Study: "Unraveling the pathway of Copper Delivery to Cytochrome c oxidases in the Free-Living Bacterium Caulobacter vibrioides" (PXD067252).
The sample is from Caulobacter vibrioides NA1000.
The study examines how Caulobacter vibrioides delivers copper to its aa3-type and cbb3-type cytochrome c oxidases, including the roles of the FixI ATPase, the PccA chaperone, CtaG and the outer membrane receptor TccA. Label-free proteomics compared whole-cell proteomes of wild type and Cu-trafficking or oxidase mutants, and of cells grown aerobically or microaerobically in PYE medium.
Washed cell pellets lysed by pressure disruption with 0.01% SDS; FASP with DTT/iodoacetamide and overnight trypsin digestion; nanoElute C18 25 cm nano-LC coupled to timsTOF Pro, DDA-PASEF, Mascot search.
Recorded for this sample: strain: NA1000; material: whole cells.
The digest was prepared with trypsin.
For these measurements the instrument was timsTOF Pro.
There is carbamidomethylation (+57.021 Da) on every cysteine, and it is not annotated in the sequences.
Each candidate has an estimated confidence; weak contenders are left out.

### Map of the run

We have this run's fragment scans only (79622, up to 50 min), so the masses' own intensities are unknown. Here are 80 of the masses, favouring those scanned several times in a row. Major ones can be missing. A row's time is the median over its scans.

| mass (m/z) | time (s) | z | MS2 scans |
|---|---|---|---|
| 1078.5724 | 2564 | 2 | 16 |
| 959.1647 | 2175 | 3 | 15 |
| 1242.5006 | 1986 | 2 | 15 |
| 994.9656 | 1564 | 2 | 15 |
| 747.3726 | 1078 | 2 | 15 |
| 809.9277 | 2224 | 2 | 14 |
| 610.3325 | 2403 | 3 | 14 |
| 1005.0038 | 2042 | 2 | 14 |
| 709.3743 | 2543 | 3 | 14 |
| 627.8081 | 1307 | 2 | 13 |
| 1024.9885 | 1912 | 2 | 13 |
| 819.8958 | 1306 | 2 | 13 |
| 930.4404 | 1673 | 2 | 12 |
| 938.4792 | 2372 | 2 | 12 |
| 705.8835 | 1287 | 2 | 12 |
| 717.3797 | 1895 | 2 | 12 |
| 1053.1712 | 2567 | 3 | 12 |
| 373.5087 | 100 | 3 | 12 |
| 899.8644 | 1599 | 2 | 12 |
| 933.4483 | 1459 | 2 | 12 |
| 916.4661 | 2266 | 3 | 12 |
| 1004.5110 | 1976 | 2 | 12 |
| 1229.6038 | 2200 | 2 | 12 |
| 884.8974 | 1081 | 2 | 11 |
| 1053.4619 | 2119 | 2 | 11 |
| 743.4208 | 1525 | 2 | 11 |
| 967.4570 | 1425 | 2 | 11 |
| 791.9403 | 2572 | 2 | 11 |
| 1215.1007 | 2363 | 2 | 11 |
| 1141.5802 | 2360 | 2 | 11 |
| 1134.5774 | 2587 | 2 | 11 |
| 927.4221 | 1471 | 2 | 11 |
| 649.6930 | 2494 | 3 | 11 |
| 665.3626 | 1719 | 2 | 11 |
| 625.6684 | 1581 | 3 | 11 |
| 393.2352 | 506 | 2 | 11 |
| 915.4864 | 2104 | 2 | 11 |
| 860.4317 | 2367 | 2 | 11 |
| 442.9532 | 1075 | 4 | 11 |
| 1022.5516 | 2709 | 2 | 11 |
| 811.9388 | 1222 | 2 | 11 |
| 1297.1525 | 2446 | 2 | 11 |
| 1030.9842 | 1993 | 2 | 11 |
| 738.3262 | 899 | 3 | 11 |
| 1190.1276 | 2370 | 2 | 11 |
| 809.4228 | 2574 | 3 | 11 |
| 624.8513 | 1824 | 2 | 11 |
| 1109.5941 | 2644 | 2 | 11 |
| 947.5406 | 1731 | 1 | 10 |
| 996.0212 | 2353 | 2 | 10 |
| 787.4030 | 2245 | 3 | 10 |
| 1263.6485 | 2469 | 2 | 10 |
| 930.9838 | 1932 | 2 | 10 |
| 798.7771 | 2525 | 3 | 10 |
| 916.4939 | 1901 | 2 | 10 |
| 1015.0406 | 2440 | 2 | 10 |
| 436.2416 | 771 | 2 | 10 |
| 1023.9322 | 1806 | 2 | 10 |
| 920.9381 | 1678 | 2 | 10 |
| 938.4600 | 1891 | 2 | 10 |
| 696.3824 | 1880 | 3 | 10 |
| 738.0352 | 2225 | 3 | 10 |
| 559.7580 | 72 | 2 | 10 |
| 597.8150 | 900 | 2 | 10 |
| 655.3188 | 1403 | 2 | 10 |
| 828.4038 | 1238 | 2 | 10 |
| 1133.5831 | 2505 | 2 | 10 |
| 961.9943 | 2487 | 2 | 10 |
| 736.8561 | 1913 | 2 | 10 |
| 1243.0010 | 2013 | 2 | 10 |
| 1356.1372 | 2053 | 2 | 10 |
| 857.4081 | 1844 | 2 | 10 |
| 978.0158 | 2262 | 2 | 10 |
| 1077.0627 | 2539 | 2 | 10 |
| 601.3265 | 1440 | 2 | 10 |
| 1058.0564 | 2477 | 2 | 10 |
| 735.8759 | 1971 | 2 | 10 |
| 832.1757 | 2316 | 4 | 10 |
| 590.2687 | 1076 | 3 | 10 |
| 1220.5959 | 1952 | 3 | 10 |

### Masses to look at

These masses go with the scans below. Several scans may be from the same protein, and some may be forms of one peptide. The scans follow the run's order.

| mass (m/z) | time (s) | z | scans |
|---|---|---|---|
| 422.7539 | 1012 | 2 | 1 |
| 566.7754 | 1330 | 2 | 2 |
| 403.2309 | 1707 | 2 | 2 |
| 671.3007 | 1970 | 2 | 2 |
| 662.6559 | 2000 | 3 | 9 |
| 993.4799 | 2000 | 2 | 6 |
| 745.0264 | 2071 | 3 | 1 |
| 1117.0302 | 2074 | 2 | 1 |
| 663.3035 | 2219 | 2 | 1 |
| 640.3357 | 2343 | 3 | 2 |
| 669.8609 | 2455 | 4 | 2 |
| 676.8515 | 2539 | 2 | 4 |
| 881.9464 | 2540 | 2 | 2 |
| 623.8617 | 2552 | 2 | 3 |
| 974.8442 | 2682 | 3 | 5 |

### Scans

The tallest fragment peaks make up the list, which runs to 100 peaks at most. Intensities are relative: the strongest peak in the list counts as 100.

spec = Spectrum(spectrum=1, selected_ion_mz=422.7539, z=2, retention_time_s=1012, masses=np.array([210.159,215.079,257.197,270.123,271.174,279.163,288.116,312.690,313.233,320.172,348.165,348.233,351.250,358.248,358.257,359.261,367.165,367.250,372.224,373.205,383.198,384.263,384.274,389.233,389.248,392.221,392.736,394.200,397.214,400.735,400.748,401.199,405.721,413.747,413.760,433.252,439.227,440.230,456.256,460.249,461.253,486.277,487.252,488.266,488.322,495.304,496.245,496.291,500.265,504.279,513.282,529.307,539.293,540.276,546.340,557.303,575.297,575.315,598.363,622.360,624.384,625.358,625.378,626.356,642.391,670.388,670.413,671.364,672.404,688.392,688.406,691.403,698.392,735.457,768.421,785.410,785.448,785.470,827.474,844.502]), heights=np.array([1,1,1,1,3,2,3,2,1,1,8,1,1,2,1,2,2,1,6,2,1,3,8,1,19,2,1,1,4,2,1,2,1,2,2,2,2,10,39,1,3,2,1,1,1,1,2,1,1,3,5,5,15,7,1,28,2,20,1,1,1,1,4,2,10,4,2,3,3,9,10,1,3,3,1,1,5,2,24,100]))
Call: RLADTIR
Confidence in the match: very high
Assigned peaks: 271.174 is y2-NH3, 288.116 is ADT internal, 313.233 is a3, 372.224 is y3-NH3, 389.248 is y3, 413.747 is parent-H2O^2+, 439.227 is b4-NH3, 456.256 is b4, 487.252 is y4-NH3, 504.279 is y4, 529.307 is a5, 539.293 is b5-H2O, 540.276 is b5-NH3, 557.303 is b5, 575.315 is y5, 642.391 is a6, 670.388 is b6, 671.364 is y6-NH3, 688.406 is y6, 844.502 is parent

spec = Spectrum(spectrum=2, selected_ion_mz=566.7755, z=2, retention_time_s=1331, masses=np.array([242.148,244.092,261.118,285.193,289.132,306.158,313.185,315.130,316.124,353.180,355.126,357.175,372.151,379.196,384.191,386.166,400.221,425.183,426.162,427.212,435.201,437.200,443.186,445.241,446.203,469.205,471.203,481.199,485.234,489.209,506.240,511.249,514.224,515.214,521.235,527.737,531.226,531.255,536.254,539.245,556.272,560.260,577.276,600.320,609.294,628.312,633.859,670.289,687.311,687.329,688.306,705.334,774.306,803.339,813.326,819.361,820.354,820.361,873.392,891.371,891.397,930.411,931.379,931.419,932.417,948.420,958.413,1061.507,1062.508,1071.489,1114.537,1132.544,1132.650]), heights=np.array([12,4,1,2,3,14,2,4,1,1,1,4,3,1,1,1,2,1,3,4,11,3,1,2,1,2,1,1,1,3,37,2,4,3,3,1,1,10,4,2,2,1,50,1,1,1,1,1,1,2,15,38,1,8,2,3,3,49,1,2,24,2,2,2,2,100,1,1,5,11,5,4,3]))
Call: ALGADQAAEMR
Confidence in the match: very high
Assigned peaks: 242.148 is b3, 244.092 is DQ internal, 285.193 is a4, 289.132 is y2-NH3, 306.158 is y2, 313.185 is b4, 315.130 is ADQ internal, 357.175 is LGAD internal, 372.151 is GADQ internal, 386.166 is ADQA internal, 435.201 is y3, 437.200 is y8-H2O^2+, 446.203 is y8^2+, 489.209 is y4-NH3, 506.240 is y4, 531.255 is y10^2+, 539.245 is b6-NH3, 556.272 is b6, 577.276 is y5, 609.294 is b7-H2O, 687.329 is y6-H2O, 688.306 is y6-NH3, 705.334 is y6, 803.339 is y7-NH3, 820.361 is y7, 873.392 is y8-H2O, 891.397 is y8, 930.411 is y9-H2O, 931.419 is y9-H2O isotope, 932.417 is y9-H2O 2nd isotope, 948.420 is y9, 1061.507 is y10, 1132.544 is parent

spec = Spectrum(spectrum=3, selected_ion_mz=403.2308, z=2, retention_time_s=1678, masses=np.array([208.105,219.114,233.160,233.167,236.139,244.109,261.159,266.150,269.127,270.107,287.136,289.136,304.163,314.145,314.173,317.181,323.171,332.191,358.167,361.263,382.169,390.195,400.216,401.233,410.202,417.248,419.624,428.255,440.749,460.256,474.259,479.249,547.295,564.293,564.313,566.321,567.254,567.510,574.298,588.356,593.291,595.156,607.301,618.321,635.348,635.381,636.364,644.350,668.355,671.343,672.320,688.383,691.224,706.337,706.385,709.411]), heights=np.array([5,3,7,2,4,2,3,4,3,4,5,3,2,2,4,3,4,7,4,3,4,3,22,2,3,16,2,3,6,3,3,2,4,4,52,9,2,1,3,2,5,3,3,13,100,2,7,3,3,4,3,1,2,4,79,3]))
Call: VAAFLER
Confidence in the match: very high
Assigned peaks: 219.114 is AF internal, 261.159 is FL internal, 287.136 is y2-NH3, 304.163 is y2, 400.216 is y3-NH3, 417.248 is y3, 547.295 is y4-NH3, 564.313 is y4, 618.321 is y5-NH3, 635.348 is y5, 688.383 is y6-H2O, 706.385 is y6

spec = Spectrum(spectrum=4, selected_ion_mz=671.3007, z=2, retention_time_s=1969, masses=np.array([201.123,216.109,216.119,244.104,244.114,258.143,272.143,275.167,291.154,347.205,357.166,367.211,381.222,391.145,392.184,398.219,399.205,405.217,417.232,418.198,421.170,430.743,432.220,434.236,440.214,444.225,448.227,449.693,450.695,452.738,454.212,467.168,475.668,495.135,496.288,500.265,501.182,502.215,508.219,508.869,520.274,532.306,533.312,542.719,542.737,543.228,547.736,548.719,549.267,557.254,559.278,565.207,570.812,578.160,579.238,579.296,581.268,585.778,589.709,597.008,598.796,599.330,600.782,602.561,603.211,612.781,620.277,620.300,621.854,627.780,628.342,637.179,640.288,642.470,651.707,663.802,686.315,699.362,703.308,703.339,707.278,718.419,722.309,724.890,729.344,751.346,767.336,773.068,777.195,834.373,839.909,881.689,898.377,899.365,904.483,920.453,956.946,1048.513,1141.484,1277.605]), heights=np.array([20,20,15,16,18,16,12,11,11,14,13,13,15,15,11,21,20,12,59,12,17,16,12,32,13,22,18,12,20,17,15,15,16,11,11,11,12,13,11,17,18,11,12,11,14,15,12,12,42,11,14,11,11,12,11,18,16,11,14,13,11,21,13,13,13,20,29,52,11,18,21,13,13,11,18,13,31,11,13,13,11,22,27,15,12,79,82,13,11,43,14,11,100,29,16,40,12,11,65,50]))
Call: SLGWMM(ox)ADSTAR
Confidence in the match: high
Competing matches: SLGWM(ox)MADSTAR [very low]
Too few site-determining ions to place the modification firmly.
Assigned peaks under the best match: 201.123 is b2, 258.143 is b3, 347.205 is y3, 434.236 is y4, 444.225 is b4, 449.693 is y8^2+, 542.737 is y9^2+, 549.267 is y5, 557.254 is b5-H2O, 620.300 is y6, 627.780 is y11^2+, 703.339 is y7-CH4SO, 722.309 is b6, 729.344 is b7-CH4SO, 767.336 is y7, 898.377 is y8, 1141.484 is y10

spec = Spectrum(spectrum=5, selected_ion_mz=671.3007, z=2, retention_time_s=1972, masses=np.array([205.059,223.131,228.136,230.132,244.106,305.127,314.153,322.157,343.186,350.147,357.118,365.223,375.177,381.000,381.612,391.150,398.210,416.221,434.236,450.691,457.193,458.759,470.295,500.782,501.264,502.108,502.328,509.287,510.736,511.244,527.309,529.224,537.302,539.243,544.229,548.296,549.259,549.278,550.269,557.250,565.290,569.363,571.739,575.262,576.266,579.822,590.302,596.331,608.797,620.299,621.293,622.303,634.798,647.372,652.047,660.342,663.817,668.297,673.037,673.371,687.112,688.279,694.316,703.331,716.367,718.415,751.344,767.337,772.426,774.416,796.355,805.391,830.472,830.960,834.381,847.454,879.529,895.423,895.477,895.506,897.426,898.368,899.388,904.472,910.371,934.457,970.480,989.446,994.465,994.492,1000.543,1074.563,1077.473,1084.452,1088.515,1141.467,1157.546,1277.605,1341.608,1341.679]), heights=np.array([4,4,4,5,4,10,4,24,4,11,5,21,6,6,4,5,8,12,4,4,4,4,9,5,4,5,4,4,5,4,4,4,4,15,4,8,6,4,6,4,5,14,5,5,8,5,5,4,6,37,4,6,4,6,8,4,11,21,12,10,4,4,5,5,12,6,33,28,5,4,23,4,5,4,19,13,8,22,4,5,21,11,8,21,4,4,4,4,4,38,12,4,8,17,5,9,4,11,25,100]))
Same precursor as scan 4 and at about the same time. The peaks in common include scan 4's y4, y5, y6, y7, y8 and y10.
Call: SLGWMM(ox)ADSTAR
Confidence in the match: high
Assigned peaks: 416.221 is y4-H2O, 434.236 is y4, 549.259 is y5, 557.250 is b5-H2O, 575.262 is b5, 620.299 is y6, 703.331 is y7-CH4SO, 767.337 is y7, 898.368 is y8, 1077.473 is y10-CH4SO, 1084.452 is y9, 1141.467 is y10

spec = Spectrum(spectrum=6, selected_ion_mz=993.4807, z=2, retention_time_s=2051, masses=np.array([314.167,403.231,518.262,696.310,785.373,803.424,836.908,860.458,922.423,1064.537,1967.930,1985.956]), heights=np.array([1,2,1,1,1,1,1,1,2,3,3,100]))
Call: IAEAAAEEHGFGALTDVER
Confidence in the match: high
Assigned peaks: 314.167 is b3, 403.231 is y3, 518.262 is y4, 785.373 is b8, 803.424 is y7, 836.908 is y16^2+, 860.458 is y8, 922.423 is b9, 1064.537 is y10, 1985.956 is parent

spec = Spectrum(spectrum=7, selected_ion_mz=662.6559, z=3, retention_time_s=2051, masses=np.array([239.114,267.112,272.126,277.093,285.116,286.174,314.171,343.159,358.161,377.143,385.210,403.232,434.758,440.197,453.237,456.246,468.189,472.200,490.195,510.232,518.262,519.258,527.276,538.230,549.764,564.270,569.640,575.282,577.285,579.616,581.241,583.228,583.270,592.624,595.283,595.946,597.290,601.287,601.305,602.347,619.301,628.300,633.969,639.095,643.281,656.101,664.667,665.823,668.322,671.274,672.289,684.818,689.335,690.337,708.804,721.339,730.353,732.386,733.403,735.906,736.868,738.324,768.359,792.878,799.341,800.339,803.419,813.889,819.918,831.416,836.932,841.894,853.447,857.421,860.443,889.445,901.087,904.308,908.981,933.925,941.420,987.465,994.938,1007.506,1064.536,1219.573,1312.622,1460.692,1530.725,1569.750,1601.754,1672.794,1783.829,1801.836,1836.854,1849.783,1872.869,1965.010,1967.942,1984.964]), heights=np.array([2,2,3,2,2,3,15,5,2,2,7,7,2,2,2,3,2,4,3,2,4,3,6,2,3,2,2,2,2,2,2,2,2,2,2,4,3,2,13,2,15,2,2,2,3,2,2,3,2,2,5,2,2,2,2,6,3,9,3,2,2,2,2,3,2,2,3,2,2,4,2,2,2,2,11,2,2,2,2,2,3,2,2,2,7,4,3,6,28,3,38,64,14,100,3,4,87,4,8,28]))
The same neutral mass as scan 6, in a different charge state and at about the same time. The peaks in common include that scan's b3, y3, y4, y7, y8 and y10.
Call: IAEAAAEEHGFGALTDVER
Confidence in the match: very high
Assigned peaks: 272.126 is AEA internal, 286.174 is a3, 314.171 is b3, 343.159 is AEAA internal, 385.210 is b4, 403.232 is y3, 456.246 is b5, 518.262 is y4, 527.276 is b6, 583.270 is b12-H2O^2+, 601.287 is y5-H2O, 601.305 is y11^2+, 619.301 is y5, 665.823 is y12^2+, 721.339 is y13-H2O^2+, 730.353 is y13^2+, 732.386 is y6, 792.878 is y15-NH3^2+, 803.419 is y7, 841.894 is b17^2+, 860.443 is y8, 1007.506 is y9, 1064.536 is y10, 1312.622 is y12-H2O, 1530.725 is y14, 1601.754 is y15, 1672.794 is y16, 1783.829 is y17-H2O, 1801.836 is y17, 1872.869 is y18

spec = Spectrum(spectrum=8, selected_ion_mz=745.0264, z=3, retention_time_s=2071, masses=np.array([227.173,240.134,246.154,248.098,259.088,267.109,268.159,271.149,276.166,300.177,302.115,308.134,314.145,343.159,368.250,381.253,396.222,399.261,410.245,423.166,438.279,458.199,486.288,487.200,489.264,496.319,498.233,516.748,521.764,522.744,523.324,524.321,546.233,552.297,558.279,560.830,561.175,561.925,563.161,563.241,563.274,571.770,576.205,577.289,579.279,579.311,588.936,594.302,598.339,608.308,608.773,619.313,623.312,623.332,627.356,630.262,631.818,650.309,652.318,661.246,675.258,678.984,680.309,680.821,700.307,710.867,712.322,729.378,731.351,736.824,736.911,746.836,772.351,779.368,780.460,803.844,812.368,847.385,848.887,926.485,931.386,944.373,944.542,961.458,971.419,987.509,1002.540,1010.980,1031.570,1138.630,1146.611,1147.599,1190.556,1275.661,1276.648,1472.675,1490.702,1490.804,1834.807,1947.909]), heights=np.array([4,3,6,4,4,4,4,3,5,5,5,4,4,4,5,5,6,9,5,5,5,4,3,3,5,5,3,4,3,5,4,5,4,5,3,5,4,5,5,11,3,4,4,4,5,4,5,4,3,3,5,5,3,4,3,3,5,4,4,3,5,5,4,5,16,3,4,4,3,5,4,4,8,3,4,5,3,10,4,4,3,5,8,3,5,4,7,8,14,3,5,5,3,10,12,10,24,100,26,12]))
Call: TLALAAAM(ox)GNSGQIFAHDSDAR
Confidence in the match: high
Assigned peaks: 246.154 is y2, 381.253 is b4-H2O, 399.261 is b4, 523.324 is b6-H2O, 563.241 is y5, 571.770 is y10-NH3^2+, 652.318 is y12^2+, 700.307 is y6, 1834.807 is y18, 1947.909 is y19

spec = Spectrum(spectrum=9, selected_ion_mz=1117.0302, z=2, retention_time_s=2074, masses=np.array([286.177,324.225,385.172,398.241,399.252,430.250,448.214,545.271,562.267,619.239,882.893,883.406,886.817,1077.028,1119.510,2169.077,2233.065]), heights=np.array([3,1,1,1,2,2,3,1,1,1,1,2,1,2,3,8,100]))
Call: TLALAAAM(ox)GNSGQIFAHDSDAR
Confidence in the match: low
Assigned peaks: 286.177 is b3, 448.214 is y4, 2233.065 is parent

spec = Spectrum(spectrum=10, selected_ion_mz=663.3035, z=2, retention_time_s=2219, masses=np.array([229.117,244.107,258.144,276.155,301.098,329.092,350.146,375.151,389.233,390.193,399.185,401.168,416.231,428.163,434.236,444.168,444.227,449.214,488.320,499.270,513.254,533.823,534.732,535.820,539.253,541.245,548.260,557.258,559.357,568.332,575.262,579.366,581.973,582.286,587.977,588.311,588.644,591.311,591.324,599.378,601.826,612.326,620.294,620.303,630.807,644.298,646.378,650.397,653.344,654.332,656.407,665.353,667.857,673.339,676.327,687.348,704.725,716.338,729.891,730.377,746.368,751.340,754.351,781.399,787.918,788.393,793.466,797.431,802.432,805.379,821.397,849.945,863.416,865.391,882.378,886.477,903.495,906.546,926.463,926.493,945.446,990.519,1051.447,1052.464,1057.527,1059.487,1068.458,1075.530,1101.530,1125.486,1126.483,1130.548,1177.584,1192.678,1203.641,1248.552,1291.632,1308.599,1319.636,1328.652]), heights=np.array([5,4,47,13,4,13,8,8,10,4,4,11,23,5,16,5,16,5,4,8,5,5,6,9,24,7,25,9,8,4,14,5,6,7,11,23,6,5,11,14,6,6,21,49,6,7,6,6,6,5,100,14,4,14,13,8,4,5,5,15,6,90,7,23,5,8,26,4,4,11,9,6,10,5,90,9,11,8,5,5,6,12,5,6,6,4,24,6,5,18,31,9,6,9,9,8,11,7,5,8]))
Against scan 4, the neutral mass is about 15.99 Da lighter. Shared peaks include scan 4's b3, b4, y4 and y6. Shifted by that mass, divided by the ion's charge: scan 4's y7 to 751.340, y8 to 882.378, y9^2+ to 534.732, y10 to 1125.486.
Call: SLGWMMADSTAR
Confidence in the match: very high
Assigned peaks: 258.144 is b3, 375.151 is GWM internal, 416.231 is y4-H2O, 434.236 is y4, 444.227 is b4, 534.732 is y9^2+, 557.258 is b5-H2O, 575.262 is b5, 620.303 is y6, 751.340 is y7, 882.378 is y8, 1051.447 is y9-NH3, 1068.458 is y9, 1125.486 is y10

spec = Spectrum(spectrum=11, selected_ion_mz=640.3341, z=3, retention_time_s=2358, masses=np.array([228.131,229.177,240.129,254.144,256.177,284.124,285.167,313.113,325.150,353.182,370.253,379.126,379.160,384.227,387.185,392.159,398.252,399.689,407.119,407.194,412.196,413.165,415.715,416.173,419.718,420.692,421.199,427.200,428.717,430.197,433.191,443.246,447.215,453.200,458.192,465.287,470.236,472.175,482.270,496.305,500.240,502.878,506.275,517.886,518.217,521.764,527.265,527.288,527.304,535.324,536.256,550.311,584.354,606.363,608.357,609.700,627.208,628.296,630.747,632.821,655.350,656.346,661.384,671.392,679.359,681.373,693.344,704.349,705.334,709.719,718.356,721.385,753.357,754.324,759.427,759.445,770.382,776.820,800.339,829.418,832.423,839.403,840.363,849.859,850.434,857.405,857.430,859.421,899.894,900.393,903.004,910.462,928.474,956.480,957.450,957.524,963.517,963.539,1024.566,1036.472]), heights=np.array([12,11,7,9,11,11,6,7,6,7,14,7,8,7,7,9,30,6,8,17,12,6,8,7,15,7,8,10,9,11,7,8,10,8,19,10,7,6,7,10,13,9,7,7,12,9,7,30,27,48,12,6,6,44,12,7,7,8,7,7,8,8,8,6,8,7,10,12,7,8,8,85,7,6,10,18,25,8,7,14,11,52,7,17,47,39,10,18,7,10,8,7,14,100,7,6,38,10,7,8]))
Call: RQIEQDSVLEDAAAFVK
Confidence in the match: very high
Assigned peaks: 285.167 is b2, 370.253 is a3, 398.252 is b3, 420.692 is b7-NH3^2+, 430.197 is QDSV internal, 470.236 is b8-NH3^2+, 482.270 is y9^2+, 527.288 is b4, 535.324 is y5, 606.363 is y6, 632.821 is y12^2+, 655.350 is b5, 704.349 is y7-NH3, 721.385 is y7, 753.357 is b6-NH3, 770.382 is b6, 829.418 is a7, 832.423 is y8-H2O, 839.403 is b7-H2O, 850.434 is y8, 857.405 is b7, 956.480 is b8, 963.517 is y9

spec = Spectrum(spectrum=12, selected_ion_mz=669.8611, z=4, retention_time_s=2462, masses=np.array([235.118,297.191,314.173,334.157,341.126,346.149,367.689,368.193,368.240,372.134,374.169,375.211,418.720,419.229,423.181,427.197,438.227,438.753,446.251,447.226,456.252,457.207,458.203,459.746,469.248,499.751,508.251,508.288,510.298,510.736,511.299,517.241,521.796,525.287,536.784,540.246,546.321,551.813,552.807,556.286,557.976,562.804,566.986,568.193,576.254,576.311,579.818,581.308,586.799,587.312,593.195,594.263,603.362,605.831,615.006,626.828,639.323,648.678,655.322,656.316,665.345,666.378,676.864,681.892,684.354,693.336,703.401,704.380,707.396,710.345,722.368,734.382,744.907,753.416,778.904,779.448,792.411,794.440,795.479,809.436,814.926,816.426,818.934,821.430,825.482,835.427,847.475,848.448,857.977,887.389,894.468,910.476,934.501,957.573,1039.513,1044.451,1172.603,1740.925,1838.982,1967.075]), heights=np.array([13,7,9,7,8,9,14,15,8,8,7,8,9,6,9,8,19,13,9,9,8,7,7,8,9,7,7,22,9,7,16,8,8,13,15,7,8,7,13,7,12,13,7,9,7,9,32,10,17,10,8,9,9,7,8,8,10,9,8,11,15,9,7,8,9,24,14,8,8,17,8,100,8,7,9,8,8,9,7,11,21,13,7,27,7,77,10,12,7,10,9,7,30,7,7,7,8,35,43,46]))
Call: HPEFTVKPIALDGVTHVTPEGYLR
Confidence in the match: high
Assigned peaks: 235.118 is b2, 346.149 is b3-H2O, 367.689 is y6^2+, 374.169 is PEF internal, 459.746 is b8-H2O^2+, 469.248 is b13^3+, 508.288 is y4, 525.287 is b9^2+, 551.813 is b10-H2O^2+, 586.799 is y10^2+, 594.263 is b5-H2O, 665.345 is parent-H2O^4+, 693.336 is b6-H2O, 722.368 is y13^2+, 734.382 is y6, 778.904 is y14^2+, 794.440 is b15-H2O^2+, 821.430 is b7-H2O, 835.427 is y7, 910.476 is y17-H2O^2+, 934.501 is y8, 1172.603 is y10, 1740.925 is y16

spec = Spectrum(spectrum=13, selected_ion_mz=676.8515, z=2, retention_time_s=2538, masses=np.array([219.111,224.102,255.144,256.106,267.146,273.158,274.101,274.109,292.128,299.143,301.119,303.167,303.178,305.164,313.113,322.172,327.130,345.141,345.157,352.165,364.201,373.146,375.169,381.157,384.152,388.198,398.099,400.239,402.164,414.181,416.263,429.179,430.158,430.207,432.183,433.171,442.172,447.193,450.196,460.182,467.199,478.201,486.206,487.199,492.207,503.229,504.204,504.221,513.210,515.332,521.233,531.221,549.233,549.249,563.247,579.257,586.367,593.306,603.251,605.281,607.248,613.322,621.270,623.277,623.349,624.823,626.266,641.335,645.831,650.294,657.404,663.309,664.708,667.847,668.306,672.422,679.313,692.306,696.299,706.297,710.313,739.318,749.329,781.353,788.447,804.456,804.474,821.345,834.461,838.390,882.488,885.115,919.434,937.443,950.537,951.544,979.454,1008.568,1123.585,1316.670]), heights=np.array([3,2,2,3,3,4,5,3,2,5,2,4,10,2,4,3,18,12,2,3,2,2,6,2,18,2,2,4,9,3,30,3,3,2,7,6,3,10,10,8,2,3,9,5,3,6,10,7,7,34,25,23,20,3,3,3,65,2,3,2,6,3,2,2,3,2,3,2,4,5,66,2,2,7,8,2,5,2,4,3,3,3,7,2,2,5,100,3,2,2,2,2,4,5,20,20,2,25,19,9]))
Call: AGTDGFFAAVLQR
Confidence in the match: very high
Assigned peaks: 219.111 is FA internal, 303.178 is y2, 327.130 is b4-H2O, 345.141 is b4, 352.165 is GFF internal, 384.152 is b5-H2O, 402.164 is b5, 416.263 is y3, 515.332 is y4, 521.233 is a6, 531.221 is b6-H2O, 549.233 is b6, 586.367 is y5, 641.335 is y12^2+, 657.404 is y6, 667.847 is parent-H2O^2+, 668.306 is a7, 696.299 is b7, 749.329 is b8-H2O, 804.474 is y7, 919.434 is b10-H2O, 937.443 is b10, 951.544 is y8, 1008.568 is y9, 1123.585 is y10

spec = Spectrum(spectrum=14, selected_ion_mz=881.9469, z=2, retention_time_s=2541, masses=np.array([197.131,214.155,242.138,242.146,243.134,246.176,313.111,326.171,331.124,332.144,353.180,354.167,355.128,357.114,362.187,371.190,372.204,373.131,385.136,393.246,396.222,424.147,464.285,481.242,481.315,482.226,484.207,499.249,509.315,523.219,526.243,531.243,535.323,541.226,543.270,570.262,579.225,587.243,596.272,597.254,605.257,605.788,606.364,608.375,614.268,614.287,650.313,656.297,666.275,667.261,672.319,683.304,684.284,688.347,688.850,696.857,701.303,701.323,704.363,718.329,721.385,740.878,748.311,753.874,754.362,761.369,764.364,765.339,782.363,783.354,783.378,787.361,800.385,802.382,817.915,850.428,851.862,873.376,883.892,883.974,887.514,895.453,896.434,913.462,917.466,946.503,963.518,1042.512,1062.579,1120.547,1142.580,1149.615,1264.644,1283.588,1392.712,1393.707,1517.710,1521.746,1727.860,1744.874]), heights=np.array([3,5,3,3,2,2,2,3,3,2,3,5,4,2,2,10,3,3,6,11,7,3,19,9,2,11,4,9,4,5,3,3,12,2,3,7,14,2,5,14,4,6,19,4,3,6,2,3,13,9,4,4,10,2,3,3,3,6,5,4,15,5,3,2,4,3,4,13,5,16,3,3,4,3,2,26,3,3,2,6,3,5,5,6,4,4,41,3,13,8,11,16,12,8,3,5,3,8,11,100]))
Against scan 11, the neutral mass is about 156.10 Da lighter. Shared peaks include scan 11's y5, y6, y7, y8 and y9. Moved by the same mass: that scan's b3 to 242.146 (b2 here), b4 to 371.190 (b3 here), b5 to 499.249 (b4 here), b6 to 614.287 (b5 here), b7 to 701.303 (b6 here).
Call: QIEQDSVLEDAAAFVK
Confidence in the match: very high
Assigned peaks: 214.155 is a2, 242.146 is b2, 243.134 is IE internal, 246.176 is y2, 331.124 is QDS internal, 353.180 is b3-H2O, 354.167 is b3-NH3, 371.190 is b3, 393.246 is y3, 464.285 is y4, 481.242 is b4-H2O, 482.226 is b4-NH3, 499.249 is b4, 535.323 is y5, 596.272 is b5-H2O, 597.254 is b5-NH3, 606.364 is y6, 614.287 is b5, 683.304 is b6-H2O, 684.284 is b6-NH3, 688.347 is y13-NH3^2+, 688.850 is y13-NH3^2+ isotope, 696.857 is y13^2+, 701.303 is b6, 704.363 is y7-NH3, 721.385 is y7, 761.369 is y14^2+, 782.363 is b7-H2O, 783.354 is b7-NH3, 800.385 is b7, 817.915 is y15^2+, 850.428 is y8, 895.453 is b8-H2O, 896.434 is b8-NH3, 913.462 is b8, 946.503 is y9-NH3, 963.518 is y9, 1042.512 is b9, 1062.579 is y10, 1149.615 is y11, 1264.644 is y12, 1392.712 is y13, 1517.710 is b14, 1521.746 is y14

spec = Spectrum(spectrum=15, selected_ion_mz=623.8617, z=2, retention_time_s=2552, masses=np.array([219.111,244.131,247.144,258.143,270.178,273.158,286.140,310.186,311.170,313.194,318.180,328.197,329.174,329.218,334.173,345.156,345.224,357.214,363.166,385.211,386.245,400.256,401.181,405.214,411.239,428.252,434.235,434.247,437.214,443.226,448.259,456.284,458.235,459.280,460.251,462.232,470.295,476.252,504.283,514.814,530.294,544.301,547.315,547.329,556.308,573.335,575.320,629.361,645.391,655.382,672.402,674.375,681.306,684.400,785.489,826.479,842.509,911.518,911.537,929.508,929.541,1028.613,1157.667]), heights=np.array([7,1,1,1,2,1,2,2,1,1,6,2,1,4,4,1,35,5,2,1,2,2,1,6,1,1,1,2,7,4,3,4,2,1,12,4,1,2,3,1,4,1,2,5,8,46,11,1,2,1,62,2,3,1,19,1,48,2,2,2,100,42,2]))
Call: AFVSGLVLDGLR
Confidence in the match: very high
Assigned peaks: 219.111 is b2, 244.131 is VSG internal, 247.144 is FV internal, 258.143 is SGL internal, 286.140 is LDG internal, 318.180 is b3, 328.197 is y3-NH3, 345.224 is y3, 357.214 is VSGL internal, 405.214 is b4, 443.226 is y4-NH3, 460.251 is y4, 462.232 is b5, 514.814 is y10^2+, 556.308 is y5-NH3, 573.335 is y5, 575.320 is b6, 655.382 is y6-NH3, 672.402 is y6, 674.375 is b7, 785.489 is y7, 842.509 is y8, 911.537 is y9-H2O, 929.541 is y9, 1028.613 is y10, 1157.667 is y11-H2O

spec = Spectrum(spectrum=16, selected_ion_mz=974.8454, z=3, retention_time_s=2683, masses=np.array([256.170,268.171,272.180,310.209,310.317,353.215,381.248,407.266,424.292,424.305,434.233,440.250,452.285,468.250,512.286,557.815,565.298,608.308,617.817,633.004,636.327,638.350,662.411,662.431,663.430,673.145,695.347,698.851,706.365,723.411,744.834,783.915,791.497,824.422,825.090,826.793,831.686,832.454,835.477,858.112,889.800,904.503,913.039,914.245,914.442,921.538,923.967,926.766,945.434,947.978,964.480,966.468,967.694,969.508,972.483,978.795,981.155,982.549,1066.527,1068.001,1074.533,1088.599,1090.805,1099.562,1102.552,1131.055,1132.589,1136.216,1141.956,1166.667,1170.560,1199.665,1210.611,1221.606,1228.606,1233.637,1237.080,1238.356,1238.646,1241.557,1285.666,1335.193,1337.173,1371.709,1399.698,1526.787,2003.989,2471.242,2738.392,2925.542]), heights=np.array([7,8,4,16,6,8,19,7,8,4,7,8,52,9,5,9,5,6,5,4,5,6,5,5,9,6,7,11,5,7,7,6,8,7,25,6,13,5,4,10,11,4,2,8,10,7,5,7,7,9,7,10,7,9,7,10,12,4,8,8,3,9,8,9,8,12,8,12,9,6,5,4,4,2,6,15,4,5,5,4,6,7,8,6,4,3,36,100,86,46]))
Call: LAAPVPIEGAPAPVAGDYPDWLEPHLAR
Confidence in the match: high
Assigned peaks: 256.170 is b3, 353.215 is b4, 407.266 is PVPI internal, 424.292 is a5, 452.285 is b5, 565.298 is PIEGAP internal, 608.308 is y10-H2O^2+, 662.431 is b7, 698.851 is y11^2+, 835.477 is y7, 1066.527 is y20^2+, 1131.055 is y21^2+, 1166.667 is b13-H2O, 1233.637 is y10, 1285.666 is y24^2+, 2003.989 is y18, 2471.242 is y23, 2738.392 is y26

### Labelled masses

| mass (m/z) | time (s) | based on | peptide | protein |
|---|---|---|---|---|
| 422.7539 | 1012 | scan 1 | RLADTIR | tRNA/rRNA methyltransferase (A0A0H3C8K3) |
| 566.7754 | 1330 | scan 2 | ALGADQAAEMR | tRNA/rRNA methyltransferase (A0A0H3C8K3) |
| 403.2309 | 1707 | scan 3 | VAAFLER | tRNA/rRNA methyltransferase (A0A0H3C8K3) |
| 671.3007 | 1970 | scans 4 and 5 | SLGWMM(ox)ADSTAR (site uncertain) | tRNA/rRNA methyltransferase (A0A0H3C8K3) |
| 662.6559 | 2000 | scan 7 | IAEAAAEEHGFGALTDVER | tRNA/rRNA methyltransferase (A0A0H3C8K3) |
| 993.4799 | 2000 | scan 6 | IAEAAAEEHGFGALTDVER | tRNA/rRNA methyltransferase (A0A0H3C8K3) |
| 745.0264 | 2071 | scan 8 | TLALAAAM(ox)GNSGQIFAHDSDAR | tRNA/rRNA methyltransferase (A0A0H3C8K3) |
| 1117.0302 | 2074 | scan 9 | TLALAAAM(ox)GNSGQIFAHDSDAR (uncertain) | tRNA/rRNA methyltransferase (A0A0H3C8K3), if the peptide is right |
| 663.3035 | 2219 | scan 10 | SLGWMMADSTAR | tRNA/rRNA methyltransferase (A0A0H3C8K3) |
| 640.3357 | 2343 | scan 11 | RQIEQDSVLEDAAAFVK | tRNA/rRNA methyltransferase (A0A0H3C8K3) |
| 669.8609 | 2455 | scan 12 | HPEFTVKPIALDGVTHVTPEGYLR | tRNA/rRNA methyltransferase (A0A0H3C8K3) |
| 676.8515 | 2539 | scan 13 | AGTDGFFAAVLQR | tRNA/rRNA methyltransferase (A0A0H3C8K3) |
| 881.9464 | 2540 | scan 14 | QIEQDSVLEDAAAFVK | tRNA/rRNA methyltransferase (A0A0H3C8K3) |
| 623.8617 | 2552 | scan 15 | AFVSGLVLDGLR | tRNA/rRNA methyltransferase (A0A0H3C8K3) |
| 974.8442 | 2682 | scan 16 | LAAPVPIEGAPAPVAGDYPDWLEPHLAR | tRNA/rRNA methyltransferase (A0A0H3C8K3) |

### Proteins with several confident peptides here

- Scans 1, 2, 3, 4, 5, 6, 7, 8, 10, 11, 12, 13, 14, 15 and 16: 12 peptides of tRNA/rRNA methyltransferase (CCNA_01691, A0A0H3C8K3). These scans cover residues 44-55, 59-70, 88-106, 109-147, 246-274, 335-351, 372-402 and 408-420 of its 425 residues. Scan 9 may belong here too.